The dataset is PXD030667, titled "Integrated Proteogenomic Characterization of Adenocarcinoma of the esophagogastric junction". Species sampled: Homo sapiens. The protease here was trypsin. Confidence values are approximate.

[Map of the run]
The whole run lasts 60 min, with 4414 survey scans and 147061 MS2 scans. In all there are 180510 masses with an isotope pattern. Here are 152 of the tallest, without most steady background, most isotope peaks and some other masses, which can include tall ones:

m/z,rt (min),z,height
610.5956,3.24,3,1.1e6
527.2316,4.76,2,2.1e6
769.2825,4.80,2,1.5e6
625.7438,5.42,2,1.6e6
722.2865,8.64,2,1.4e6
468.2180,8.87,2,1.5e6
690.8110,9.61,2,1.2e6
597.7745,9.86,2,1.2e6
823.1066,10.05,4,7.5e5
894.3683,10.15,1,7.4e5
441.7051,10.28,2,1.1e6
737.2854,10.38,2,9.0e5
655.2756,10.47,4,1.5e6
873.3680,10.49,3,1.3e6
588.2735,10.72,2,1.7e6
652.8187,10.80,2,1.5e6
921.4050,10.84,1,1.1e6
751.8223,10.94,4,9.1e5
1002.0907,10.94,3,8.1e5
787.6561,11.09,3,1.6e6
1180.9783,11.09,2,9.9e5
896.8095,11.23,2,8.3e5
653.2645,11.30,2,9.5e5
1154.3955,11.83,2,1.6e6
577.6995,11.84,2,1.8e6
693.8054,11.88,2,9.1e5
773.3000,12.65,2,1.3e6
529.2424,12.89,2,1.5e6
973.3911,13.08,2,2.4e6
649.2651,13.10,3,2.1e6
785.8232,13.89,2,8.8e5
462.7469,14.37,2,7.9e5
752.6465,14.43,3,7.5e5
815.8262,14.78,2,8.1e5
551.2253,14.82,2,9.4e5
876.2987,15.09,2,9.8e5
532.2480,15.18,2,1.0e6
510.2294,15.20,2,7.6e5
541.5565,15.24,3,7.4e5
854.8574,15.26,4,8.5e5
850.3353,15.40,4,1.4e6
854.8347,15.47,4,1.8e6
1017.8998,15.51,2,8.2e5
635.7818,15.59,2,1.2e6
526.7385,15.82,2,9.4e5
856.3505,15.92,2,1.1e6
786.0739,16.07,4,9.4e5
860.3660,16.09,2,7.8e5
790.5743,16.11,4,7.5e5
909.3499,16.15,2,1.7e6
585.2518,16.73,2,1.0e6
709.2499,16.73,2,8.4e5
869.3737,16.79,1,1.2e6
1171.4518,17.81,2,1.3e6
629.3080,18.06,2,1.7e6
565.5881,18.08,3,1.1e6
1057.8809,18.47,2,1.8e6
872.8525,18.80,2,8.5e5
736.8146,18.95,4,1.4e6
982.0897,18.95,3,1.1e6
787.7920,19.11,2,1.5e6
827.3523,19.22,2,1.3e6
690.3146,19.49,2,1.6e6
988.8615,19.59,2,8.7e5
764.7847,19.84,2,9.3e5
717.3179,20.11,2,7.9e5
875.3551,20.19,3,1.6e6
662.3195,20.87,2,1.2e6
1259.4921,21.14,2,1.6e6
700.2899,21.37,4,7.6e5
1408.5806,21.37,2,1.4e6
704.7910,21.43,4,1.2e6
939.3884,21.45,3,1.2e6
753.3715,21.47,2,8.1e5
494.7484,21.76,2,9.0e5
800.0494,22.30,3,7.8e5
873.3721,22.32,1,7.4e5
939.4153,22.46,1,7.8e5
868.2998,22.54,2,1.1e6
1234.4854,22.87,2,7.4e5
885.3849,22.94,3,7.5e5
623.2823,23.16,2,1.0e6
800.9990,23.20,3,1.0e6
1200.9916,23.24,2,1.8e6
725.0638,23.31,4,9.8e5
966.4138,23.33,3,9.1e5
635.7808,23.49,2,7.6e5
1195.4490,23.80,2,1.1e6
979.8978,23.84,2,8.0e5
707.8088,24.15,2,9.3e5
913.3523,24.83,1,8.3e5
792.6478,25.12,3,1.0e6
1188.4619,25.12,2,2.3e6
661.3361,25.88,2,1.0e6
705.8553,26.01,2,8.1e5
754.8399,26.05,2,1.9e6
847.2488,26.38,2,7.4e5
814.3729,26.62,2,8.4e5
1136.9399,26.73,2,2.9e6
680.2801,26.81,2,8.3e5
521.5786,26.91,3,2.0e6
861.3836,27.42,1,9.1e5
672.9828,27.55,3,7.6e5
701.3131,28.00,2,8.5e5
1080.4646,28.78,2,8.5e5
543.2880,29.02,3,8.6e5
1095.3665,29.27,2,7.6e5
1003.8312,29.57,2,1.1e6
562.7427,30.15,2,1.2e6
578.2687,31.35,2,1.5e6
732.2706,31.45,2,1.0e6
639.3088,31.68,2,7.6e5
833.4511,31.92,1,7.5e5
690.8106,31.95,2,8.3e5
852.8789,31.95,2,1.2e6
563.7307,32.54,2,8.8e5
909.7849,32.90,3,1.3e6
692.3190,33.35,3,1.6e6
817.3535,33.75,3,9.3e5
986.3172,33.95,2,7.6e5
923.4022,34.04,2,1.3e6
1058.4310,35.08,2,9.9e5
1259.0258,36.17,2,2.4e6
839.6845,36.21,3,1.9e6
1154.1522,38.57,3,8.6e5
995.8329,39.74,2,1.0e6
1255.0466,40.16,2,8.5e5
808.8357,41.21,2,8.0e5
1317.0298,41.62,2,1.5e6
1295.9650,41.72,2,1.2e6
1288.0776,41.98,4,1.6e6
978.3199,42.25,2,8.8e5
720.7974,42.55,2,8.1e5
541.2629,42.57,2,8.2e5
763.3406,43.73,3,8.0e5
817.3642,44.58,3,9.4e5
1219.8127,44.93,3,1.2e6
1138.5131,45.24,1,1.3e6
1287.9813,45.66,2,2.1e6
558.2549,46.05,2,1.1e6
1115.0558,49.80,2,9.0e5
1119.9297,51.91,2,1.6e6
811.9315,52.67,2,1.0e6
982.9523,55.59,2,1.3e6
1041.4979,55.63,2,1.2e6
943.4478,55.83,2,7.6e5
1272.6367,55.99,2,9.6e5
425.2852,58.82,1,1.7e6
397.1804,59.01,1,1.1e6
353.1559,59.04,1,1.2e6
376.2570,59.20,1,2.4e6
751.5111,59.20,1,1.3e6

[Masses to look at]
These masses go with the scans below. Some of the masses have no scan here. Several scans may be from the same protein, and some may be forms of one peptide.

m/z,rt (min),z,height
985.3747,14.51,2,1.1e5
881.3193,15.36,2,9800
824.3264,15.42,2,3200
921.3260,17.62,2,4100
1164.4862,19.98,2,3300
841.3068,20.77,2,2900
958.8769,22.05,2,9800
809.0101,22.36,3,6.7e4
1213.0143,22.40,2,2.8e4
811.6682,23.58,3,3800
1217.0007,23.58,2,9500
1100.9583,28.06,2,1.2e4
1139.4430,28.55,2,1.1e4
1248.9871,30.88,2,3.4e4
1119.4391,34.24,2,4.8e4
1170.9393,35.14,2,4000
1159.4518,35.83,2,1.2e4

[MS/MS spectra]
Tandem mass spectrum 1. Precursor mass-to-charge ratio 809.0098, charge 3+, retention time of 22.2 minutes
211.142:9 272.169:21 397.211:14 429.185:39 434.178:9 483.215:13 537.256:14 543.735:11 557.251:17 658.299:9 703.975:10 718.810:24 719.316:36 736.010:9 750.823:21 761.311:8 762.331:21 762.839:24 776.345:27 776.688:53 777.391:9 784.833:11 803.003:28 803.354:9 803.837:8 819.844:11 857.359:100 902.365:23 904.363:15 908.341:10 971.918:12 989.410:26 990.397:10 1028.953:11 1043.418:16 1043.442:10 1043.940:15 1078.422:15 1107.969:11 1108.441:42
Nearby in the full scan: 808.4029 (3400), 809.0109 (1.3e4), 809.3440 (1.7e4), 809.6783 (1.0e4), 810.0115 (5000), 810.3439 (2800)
Ions assigned:
272.169: y2
857.359: y7
429.185: y7^2+
557.251: y10^2+
718.810: y13^2+
762.331: y14^2+
819.844: y15^2+
1043.418: y20^2+
211.142: b2
397.211: b4
658.299: b7
902.365: b9
989.410: b10
776.345: parent-98^3+
803.003: parent-18^3+
483.215: internal-PEGQA
719.316: y13^2+ isotope
762.839: y14^2+ isotope
Proposed peptide: PLEGSSSEDSPPEGQAPPSHS(ph)PR
Match confidence: 75%
Next best: PLEGSSSEDSPPEGQAPPS(ph)HSPR, probability 15%
The peaks do not settle the modification site.
Protein: General transcription factor 3C polypeptide 1 (GTF3C1, Q12789)

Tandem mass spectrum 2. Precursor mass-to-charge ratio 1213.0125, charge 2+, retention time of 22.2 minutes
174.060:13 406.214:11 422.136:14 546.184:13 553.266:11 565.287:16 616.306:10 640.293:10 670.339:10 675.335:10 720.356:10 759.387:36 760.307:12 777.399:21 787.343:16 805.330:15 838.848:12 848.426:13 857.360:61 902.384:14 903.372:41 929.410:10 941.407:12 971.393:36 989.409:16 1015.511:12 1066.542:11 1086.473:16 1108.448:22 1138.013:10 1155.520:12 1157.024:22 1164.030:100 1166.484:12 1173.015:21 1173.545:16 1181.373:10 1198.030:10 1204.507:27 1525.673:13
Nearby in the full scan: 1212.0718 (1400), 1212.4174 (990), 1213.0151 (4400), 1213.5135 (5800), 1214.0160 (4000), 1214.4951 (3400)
Ions assigned:
760.307: y6
857.360: y7
971.393: y18^2+
787.343: b8
902.384: b9
989.409: b10
1086.473: b11
422.136: y3-17
565.287: y5-98
759.387: y7-98
1015.511: y10-98
553.266: b6-18
640.293: b7-18
1164.030: parent-98^2+
1204.507: parent-17^2+
Proposed peptide: PLEGSSSEDSPPEGQAPPSHS(ph)PR
Match confidence: 80%
Next best: PLEGSSSEDSPPEGQAPPS(ph)HSPR, probability 10%
The peaks do not settle the modification site.
Protein: General transcription factor 3C polypeptide 1 (GTF3C1, Q12789)

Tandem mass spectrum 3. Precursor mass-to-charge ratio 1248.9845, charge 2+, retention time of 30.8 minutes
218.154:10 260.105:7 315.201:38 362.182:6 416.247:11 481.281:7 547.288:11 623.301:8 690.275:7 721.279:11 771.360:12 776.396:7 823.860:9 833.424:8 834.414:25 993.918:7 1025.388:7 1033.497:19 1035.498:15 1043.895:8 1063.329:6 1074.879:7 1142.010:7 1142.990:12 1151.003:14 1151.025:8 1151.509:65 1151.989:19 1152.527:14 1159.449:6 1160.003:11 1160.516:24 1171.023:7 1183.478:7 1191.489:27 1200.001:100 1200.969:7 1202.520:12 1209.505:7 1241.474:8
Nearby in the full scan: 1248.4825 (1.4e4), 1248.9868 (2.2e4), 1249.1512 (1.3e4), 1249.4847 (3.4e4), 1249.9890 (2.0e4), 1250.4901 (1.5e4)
Ions assigned:
218.154: y2
315.201: y3
416.247: y4
547.288: y5
776.396: y7
833.424: y8
1033.497: y10
721.279: b6-98
1200.001: parent-98^2+
Proposed peptide: RAS(ph)WAS(ph)ENGETDAEGTQMTPAK
Match confidence: 70%
Next best: RAS(ph)WASENGET(ph)DAEGTQMTPAK, probability 10%; RASWAS(ph)ENGET(ph)DAEGTQMTPAK, probability 5%
The peaks do not settle the modification site.
Protein: General transcription factor 3C polypeptide 1 (GTF3C1, Q12789)

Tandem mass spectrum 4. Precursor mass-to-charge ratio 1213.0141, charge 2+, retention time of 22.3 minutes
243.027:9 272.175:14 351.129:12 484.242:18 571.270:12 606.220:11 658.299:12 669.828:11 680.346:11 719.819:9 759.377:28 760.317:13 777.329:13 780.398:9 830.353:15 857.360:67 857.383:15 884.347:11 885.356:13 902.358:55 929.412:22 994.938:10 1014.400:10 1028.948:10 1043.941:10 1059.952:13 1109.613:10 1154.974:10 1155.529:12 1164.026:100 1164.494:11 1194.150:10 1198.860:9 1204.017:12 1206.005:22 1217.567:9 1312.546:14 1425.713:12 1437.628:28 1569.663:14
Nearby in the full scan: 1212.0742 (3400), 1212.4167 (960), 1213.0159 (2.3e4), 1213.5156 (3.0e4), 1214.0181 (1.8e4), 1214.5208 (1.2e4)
Ions assigned:
272.175: y2
760.317: y6
857.360: y7
1164.494: y22^2+
484.242: b5
571.270: b6
658.299: b7
902.358: b9
1312.546: b13
759.377: y7-98
669.828: y13-98^2+
1425.713: y14-98
884.347: b9-18
1164.026: parent-98^2+
1204.017: parent-18^2+
Proposed peptide: PLEGSSSEDSPPEGQAPPSHS(ph)PR
Match confidence: 85%
Next best: PLEGSSSEDSPPEGQAPPS(ph)HSPR, probability 5%
The peaks do not settle the modification site.
Protein: General transcription factor 3C polypeptide 1 (GTF3C1, Q12789)

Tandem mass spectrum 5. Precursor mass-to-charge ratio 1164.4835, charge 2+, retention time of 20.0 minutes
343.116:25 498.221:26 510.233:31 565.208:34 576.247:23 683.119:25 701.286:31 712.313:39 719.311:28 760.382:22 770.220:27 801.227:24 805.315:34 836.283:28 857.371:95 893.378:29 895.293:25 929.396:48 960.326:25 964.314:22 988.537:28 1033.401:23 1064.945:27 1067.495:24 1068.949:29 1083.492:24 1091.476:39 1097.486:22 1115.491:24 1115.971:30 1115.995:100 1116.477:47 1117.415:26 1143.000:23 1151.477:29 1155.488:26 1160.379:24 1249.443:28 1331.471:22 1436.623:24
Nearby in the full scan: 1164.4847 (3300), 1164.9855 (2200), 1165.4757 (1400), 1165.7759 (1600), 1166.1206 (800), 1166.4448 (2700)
Ions assigned:
857.371: y7
1436.623: y13
805.315: b8
1115.491: parent-98^2+
1155.488: parent-18^2+
Proposed peptide: LEGSSSEDSPPEGQAPPSHS(ph)PR
Match confidence: 45%
Next best: LEGSSSEDSPPEGQAPPS(ph)HSPR, probability 10%
The peaks do not settle the modification site.
Protein: General transcription factor 3C polypeptide 1 (GTF3C1, Q12789), if the peptide is right

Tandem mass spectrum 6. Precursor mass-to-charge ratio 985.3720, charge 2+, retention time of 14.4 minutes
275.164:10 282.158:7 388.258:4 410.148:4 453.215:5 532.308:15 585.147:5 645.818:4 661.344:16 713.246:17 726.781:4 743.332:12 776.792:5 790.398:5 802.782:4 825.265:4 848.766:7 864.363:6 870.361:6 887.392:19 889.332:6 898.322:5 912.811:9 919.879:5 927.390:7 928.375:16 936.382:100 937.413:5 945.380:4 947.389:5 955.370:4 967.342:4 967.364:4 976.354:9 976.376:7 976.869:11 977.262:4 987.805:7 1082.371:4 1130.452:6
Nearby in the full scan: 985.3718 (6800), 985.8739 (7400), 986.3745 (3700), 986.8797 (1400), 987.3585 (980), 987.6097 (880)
Ions assigned:
388.258: y3
532.308: y5
661.344: y6
790.398: y7
453.215: y8^2+
410.148: b3
713.246: b6
898.322: b8
912.811: y16-17^2+
743.332: b7-98
967.342: b9-98
1082.371: b10-98
936.382: parent-98^2+
976.376: parent-18^2+
976.869: parent-17^2+
Proposed peptide: KNS(ph)STDQGS(ph)DEEGSLQK
Match confidence: 45%
Next best: KNSS(ph)TDQGS(ph)DEEGSLQK, probability 40%; KNSST(ph)DQGS(ph)DEEGSLQK, probability 15%
The peaks do not settle the modification site.
Protein: General transcription factor 3C polypeptide 1 (GTF3C1, Q12789)

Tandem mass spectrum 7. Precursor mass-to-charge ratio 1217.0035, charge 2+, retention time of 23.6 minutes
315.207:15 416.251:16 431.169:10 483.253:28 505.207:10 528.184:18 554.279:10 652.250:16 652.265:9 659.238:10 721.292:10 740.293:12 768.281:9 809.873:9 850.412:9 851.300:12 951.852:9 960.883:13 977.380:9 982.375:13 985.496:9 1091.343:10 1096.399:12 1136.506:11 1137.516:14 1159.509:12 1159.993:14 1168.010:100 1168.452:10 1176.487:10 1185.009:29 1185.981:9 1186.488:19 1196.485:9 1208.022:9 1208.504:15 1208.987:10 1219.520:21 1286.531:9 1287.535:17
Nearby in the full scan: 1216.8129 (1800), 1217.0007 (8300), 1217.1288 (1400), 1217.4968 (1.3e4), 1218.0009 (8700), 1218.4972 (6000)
Ions assigned:
315.207: y3
416.251: y4
652.265: b5
982.375: b8
1168.452: b10
985.496: y10-64
483.253: b4-98
554.279: b5-98
721.292: b6-18
851.300: b7-17
1286.531: b12-98
1168.010: parent-98^2+
1185.009: parent-64^2+
1208.022: parent-18^2+
1208.504: parent-17^2+
Proposed peptide: RAS(ph)WASENGETDAEGTQM(ox)TPAK
Match confidence: 90%
Next best: none
Protein: General transcription factor 3C polypeptide 1 (GTF3C1, Q12789)

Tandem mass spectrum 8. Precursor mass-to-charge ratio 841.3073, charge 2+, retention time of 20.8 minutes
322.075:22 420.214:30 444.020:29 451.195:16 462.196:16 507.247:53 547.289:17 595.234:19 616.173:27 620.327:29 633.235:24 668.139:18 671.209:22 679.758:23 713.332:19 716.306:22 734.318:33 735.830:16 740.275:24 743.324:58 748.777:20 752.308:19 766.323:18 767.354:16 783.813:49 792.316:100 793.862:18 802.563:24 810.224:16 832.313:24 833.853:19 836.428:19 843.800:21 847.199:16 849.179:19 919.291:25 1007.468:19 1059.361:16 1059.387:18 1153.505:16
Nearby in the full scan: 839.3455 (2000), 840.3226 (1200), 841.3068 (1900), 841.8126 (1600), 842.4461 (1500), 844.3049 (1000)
Ions assigned:
420.214: y4
507.247: y5
620.327: y6
1007.468: y10
847.199: b8
792.316: parent-98^2+
832.313: parent-18^2+
322.075: internal-GPS(ph)
Proposed peptide: EGPS(ph)GS(ph)GDSQLSASSR
Match confidence: 80%
Next best: EGPSGS(ph)GDS(ph)QLSASSR, probability 5%
The peaks do not settle the modification site.
Protein: General transcription factor 3C polypeptide 1 (GTF3C1, Q12789)

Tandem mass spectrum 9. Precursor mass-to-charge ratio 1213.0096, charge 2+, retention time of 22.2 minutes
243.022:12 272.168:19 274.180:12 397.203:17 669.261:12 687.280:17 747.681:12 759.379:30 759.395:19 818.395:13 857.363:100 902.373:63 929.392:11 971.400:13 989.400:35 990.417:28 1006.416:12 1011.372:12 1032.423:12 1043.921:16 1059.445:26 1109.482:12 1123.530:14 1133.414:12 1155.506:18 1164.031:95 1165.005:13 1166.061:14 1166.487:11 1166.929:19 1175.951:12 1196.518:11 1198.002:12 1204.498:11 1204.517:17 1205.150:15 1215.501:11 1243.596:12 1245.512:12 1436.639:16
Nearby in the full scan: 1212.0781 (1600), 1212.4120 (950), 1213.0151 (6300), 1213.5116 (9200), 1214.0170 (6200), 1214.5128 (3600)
Same precursor as scan 4 and at about the same time. The peaks in common include that scan's b9, y2 and y7.
Ions assigned:
272.168: y2
857.363: y7
1436.639: y13
971.400: y18^2+
397.203: b4
902.373: b9
989.400: b10
759.395: y7-98
1006.416: y19-17^2+
1164.031: parent-98^2+
1204.498: parent-17^2+
Proposed peptide: PLEGSSSEDSPPEGQAPPSHS(ph)PR
Match confidence: 70%
Next best: PLEGSSSEDSPPEGQAPPS(ph)HSPR, probability 10%
The peaks do not settle the modification site.
Protein: General transcription factor 3C polypeptide 1 (GTF3C1, Q12789), if the peptide is right

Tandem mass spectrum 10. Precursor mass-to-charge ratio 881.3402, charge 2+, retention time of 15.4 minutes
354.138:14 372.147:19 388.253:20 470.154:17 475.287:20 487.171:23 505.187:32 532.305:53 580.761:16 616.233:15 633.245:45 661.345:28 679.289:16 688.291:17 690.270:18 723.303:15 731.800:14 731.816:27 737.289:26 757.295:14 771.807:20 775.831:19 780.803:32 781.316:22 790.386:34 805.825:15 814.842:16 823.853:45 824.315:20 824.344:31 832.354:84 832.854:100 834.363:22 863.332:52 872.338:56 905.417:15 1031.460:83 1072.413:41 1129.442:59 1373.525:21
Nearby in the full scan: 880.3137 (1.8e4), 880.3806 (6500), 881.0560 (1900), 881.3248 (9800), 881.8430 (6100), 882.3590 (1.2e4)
Ions assigned:
388.253: y3
475.287: y4
532.305: y5
661.345: y6
790.386: y7
905.417: y8
1072.413: y9
1129.442: y10
737.289: y13^2+
780.803: y14^2+
824.315: y15^2+
505.187: b5
633.245: b6
690.270: b7
1031.460: y10-98
688.291: y13-98^2+
731.816: y14-98^2+
771.807: y14-18^2+
372.147: b4-18
487.171: b5-18
832.354: parent-98^2+
872.338: parent-18^2+
832.854: parent-98^2+ isotope
Proposed peptide: NSSTDQGS(ph)DEEGSLQK
Match confidence: 99%
Next best: none
Protein: General transcription factor 3C polypeptide 1 (GTF3C1, Q12789)

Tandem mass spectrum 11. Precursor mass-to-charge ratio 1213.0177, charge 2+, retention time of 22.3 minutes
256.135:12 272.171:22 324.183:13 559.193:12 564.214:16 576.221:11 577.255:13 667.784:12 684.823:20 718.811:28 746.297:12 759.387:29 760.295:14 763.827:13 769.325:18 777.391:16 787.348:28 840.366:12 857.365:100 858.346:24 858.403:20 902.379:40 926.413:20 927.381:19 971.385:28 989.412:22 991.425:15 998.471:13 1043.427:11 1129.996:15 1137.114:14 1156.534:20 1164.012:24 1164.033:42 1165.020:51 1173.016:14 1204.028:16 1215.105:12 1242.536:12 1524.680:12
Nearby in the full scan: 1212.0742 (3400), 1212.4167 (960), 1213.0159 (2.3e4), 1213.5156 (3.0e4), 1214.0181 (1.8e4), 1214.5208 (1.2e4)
Ions assigned:
272.171: y2
576.221: y4
857.365: y7
1242.536: y11
718.811: y13^2+
971.385: y18^2+
1043.427: y20^2+
787.348: b8
902.379: b9
989.412: b10
559.193: y4-17
759.387: y7-98
769.325: b8-18
1164.033: parent-98^2+
1204.028: parent-18^2+
Proposed peptide: PLEGSSSEDSPPEGQAPPSHS(ph)PR
Match confidence: 85%
Next best: none
Protein: General transcription factor 3C polypeptide 1 (GTF3C1, Q12789)

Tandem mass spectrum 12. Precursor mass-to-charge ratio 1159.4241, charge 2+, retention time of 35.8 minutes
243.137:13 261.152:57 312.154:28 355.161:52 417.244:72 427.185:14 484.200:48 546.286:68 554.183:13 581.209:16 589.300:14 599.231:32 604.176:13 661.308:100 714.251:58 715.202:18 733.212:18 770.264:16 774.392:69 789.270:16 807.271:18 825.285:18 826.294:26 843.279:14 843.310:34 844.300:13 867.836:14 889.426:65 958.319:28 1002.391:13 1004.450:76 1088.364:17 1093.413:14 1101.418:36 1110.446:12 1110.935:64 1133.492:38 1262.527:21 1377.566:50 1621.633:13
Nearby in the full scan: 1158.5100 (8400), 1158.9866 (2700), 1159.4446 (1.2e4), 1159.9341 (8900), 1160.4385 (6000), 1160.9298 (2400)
Ions assigned:
261.152: y3
417.244: y5
546.286: y6
661.308: y7
774.392: y8
889.426: y9
1004.450: y10
1133.492: y11
1262.527: y12
1377.566: y13
1621.633: y15
1093.413: y20-17^2+
355.161: b4-98
484.200: b5-98
599.231: b6-98
714.251: b7-98
843.310: b8-98
958.319: b9-98
1110.446: parent-98^2+
Proposed peptide: DGS(ph)LEDDEDEEDDLDEGVGGK
Match confidence: 99%
Next best: none
Protein: General transcription factor 3C polypeptide 1 (GTF3C1, Q12789)

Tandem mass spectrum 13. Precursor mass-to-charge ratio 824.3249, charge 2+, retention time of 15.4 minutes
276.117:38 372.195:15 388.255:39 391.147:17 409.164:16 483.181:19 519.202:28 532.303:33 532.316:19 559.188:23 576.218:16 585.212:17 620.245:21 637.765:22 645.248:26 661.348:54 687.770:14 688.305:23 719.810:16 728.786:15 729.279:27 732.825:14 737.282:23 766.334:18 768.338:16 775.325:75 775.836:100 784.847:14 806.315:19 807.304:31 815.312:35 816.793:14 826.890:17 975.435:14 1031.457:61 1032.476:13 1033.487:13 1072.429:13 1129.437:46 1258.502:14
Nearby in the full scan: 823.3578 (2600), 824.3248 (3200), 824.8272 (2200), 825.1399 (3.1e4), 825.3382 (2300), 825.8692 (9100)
Relative to scan 10, this peptide measures about 114.03 Da lighter. Shared peaks include scan 10's y3, y5, y6, y9, y10 and y13^2+. Shifted by that mass: scan 10's b5 to 391.147 (b4 here), b6 to 519.202 (b5 here).
Ions assigned:
388.255: y3
532.303: y5
661.348: y6
1072.429: y9
1129.437: y10
737.282: y13^2+
276.117: b3
391.147: b4
519.202: b5
576.218: b6
1031.457: y10-98
620.245: y11-18^2+
688.305: y13-98^2+
728.786: y13-17^2+
645.248: b7-98
775.325: parent-98^2+
815.312: parent-18^2+
Proposed peptide: SSTDQGS(ph)DEEGSLQK
Match confidence: 98%
Next best: none
Protein: General transcription factor 3C polypeptide 1 (GTF3C1, Q12789)

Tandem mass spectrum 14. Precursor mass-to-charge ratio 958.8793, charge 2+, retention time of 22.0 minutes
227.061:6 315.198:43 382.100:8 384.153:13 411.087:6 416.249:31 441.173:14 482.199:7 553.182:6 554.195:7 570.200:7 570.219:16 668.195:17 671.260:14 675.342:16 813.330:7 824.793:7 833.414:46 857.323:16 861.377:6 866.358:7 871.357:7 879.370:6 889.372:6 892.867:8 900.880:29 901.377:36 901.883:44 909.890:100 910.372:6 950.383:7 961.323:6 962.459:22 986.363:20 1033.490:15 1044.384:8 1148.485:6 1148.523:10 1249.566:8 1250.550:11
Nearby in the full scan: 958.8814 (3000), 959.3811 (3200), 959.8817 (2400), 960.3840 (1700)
Ions assigned:
315.198: y3
416.249: y4
675.342: y6
833.414: y8
962.459: y9
1033.490: y10
1148.523: y11
1249.566: y12
668.195: b6
384.153: b4-98
441.173: b5-98
570.219: b6-98
671.260: b7-98
857.323: b9-98
986.363: b10-98
909.890: parent-98^2+
411.087: internal-S(ph)EN
Proposed peptide: AS(ph)ENGETDAEGTQMTPAK
Match confidence: 99%
Next best: none
Protein: General transcription factor 3C polypeptide 1 (GTF3C1, Q12789)

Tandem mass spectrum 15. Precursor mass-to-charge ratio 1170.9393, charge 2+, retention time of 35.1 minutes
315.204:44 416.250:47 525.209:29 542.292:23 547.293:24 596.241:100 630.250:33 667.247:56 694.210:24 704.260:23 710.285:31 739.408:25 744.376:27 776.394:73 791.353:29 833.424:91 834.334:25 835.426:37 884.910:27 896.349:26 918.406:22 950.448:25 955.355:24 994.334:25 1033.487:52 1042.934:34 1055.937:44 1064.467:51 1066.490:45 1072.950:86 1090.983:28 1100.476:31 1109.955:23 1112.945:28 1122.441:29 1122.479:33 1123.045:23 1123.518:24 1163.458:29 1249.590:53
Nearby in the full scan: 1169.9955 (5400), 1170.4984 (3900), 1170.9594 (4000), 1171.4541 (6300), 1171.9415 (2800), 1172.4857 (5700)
Compared with scan 14, this peptide measures about 424.12 Da heavier. Shared peaks include scan 14's y3, y4, y8, y10 and y12.
Ions assigned:
315.204: y3
416.250: y4
547.293: y5
776.394: y7
833.424: y8
1033.487: y10
1249.590: y12
1042.934: y19-18^2+
994.334: b9-98
Proposed peptide: AS(ph)WAS(ph)ENGETDAEGTQMTPAK
Match confidence: 90%
Next best: none
Protein: General transcription factor 3C polypeptide 1 (GTF3C1, Q12789)

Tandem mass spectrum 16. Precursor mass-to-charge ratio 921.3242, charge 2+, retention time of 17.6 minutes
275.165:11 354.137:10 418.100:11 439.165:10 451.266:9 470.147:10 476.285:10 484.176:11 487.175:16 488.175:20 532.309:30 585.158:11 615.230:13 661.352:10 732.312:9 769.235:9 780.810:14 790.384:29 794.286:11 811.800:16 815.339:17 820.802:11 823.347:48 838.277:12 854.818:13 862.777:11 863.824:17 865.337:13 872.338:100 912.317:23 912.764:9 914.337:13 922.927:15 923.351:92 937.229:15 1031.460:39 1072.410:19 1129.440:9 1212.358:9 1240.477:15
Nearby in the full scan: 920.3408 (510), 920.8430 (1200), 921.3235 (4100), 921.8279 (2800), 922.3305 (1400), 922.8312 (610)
Ions assigned:
532.309: y5
661.352: y6
790.384: y7
1072.410: y9
1129.440: y10
780.810: y14^2+
585.158: b5
937.229: b8
1031.460: y10-98
1240.477: y11-17
487.175: b5-98
615.230: b6-98
1212.358: b11-98
872.338: parent-98^2+
912.317: parent-18^2+
Proposed peptide: NS(ph)STDQGS(ph)DEEGSLQK
Match confidence: 45%
Next best: NSS(ph)TDQGS(ph)DEEGSLQK, probability 40%; NSST(ph)DQGS(ph)DEEGSLQK, probability 15%
The peaks do not settle the modification site.
Protein: General transcription factor 3C polypeptide 1 (GTF3C1, Q12789)

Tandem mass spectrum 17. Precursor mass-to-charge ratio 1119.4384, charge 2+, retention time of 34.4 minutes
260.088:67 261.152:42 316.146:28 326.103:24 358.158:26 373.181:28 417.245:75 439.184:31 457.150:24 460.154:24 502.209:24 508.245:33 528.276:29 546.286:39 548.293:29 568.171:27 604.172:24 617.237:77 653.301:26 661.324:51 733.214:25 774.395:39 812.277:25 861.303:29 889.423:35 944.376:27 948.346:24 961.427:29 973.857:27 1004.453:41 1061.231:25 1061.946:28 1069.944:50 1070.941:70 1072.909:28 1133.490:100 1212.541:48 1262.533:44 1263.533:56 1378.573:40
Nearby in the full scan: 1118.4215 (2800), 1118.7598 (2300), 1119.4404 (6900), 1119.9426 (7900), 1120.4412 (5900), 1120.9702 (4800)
Compared with scan 12, the neutral mass is about 79.97 Da lighter. The peaks in common include that scan's y5, y6, y7, y8, y9, y10, y11 and y12.
Ions assigned:
261.152: y3
417.245: y5
546.286: y6
661.324: y7
774.395: y8
889.423: y9
1004.453: y10
1133.490: y11
1262.533: y12
260.088: b3
502.209: b5
617.237: b6
861.303: b8
528.276: y6-18
358.158: internal-LED
1263.533: y12 isotope
Proposed peptide: DGSLEDDEDEEDDLDEGVGGK
Match confidence: 99%
Next best: none
Protein: General transcription factor 3C polypeptide 1 (GTF3C1, Q12789)

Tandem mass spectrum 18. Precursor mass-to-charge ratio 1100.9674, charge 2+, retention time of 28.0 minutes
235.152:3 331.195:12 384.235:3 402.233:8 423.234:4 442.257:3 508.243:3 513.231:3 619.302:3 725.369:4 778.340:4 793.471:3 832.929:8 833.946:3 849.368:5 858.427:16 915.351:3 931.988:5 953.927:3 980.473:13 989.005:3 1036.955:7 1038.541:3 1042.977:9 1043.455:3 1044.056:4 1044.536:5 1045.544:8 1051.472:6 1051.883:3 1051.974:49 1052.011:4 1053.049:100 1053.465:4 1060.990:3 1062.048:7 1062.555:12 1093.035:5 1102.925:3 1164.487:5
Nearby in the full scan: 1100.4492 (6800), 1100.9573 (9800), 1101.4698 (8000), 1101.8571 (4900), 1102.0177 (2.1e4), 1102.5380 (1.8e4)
Ions assigned:
331.195: y3
402.233: y4
778.340: y7
849.368: y8
1164.487: y10
1036.955: y19^2+
384.235: b4
725.369: b8-17
1051.974: parent-98^2+
Proposed peptide: AGVRPSSSGS(ph)AWEAC(cam)SEAPSK
Match confidence: 30%
Next best: AGVRPSSS(ph)GSAWEAC(cam)SEAPSK, probability 25%; AGVRPSS(ph)SGSAWEAC(cam)SEAPSK, probability 20%; AGVRPS(ph)SSGSAWEAC(cam)SEAPSK, probability 15%
The peaks do not settle the modification site.
Protein: General transcription factor 3C polypeptide 1 (GTF3C1, Q12789)

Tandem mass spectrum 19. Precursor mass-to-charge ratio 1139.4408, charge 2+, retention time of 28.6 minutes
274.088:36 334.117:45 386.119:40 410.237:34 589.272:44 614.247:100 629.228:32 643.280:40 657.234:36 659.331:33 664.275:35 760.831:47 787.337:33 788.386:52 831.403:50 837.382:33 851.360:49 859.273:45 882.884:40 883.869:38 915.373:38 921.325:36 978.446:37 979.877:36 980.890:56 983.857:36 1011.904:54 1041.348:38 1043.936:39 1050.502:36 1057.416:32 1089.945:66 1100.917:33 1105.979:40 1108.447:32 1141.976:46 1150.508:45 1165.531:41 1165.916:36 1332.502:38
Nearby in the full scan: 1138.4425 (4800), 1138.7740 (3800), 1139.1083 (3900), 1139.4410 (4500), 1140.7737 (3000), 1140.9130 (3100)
Ions assigned:
831.403: y8-98
664.275: y12-18^2+
614.247: b6-18
1089.945: parent-98^2+
Proposed peptide: ASWASENGETDAEGTQM(ox)T(ph)PAK selected as M+1
Match confidence: 50%
Next best: ASWAS(ph)EN(deam)GETDAEGTQM(ox)TPAK, probability 5%
Protein: General transcription factor 3C polypeptide 1 (GTF3C1, Q12789), if the peptide is right

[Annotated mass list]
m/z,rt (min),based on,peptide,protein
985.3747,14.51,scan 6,KNS(ph)STDQGS(ph)DEEGSLQK (site uncertain),GTF3C1
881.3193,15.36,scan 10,NSSTDQGS(ph)DEEGSLQK,GTF3C1
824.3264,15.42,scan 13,SSTDQGS(ph)DEEGSLQK,GTF3C1
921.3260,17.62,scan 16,NS(ph)STDQGS(ph)DEEGSLQK (site uncertain),GTF3C1
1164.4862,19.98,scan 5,LEGSSSEDSPPEGQAPPSHS(ph)PR (only a guess),"GTF3C1, if the peptide is right"
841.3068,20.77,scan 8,EGPS(ph)GS(ph)GDSQLSASSR (site uncertain),GTF3C1
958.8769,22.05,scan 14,AS(ph)ENGETDAEGTQMTPAK,GTF3C1
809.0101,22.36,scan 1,PLEGSSSEDSPPEGQAPPSHS(ph)PR (site uncertain),GTF3C1
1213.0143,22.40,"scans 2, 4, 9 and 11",PLEGSSSEDSPPEGQAPPSHS(ph)PR,GTF3C1
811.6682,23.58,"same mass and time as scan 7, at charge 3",RAS(ph)WASENGETDAEGTQM(ox)TPAK,GTF3C1
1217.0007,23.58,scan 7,RAS(ph)WASENGETDAEGTQM(ox)TPAK,GTF3C1
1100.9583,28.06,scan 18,AGVRPSSSGS(ph)AWEAC(cam)SEAPSK (site uncertain),GTF3C1
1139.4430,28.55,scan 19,ASWASENGETDAEGTQM(ox)T(ph)PAK selected as M+1 (only a guess),"GTF3C1, if the peptide is right"
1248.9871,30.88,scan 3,RAS(ph)WAS(ph)ENGETDAEGTQMTPAK (site uncertain),GTF3C1
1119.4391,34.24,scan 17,DGSLEDDEDEEDDLDEGVGGK,GTF3C1
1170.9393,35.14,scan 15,AS(ph)WAS(ph)ENGETDAEGTQMTPAK,GTF3C1
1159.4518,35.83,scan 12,DGS(ph)LEDDEDEEDDLDEGVGGK,GTF3C1

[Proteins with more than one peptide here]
- Scans 1, 2, 3, 4, 6, 7, 8, 10, 11, 12, 13, 14, 15, 16, 17 and 18: 10 peptides of General transcription factor 3C polypeptide 1 (GTF3C1, Q12789). These scans cover residues 743-758, 839-859, 1060-1076, 1609-1629, 1836-1858 and 1863-1884 of its 2109 residues. Scans 5, 9 and 19 may belong here too.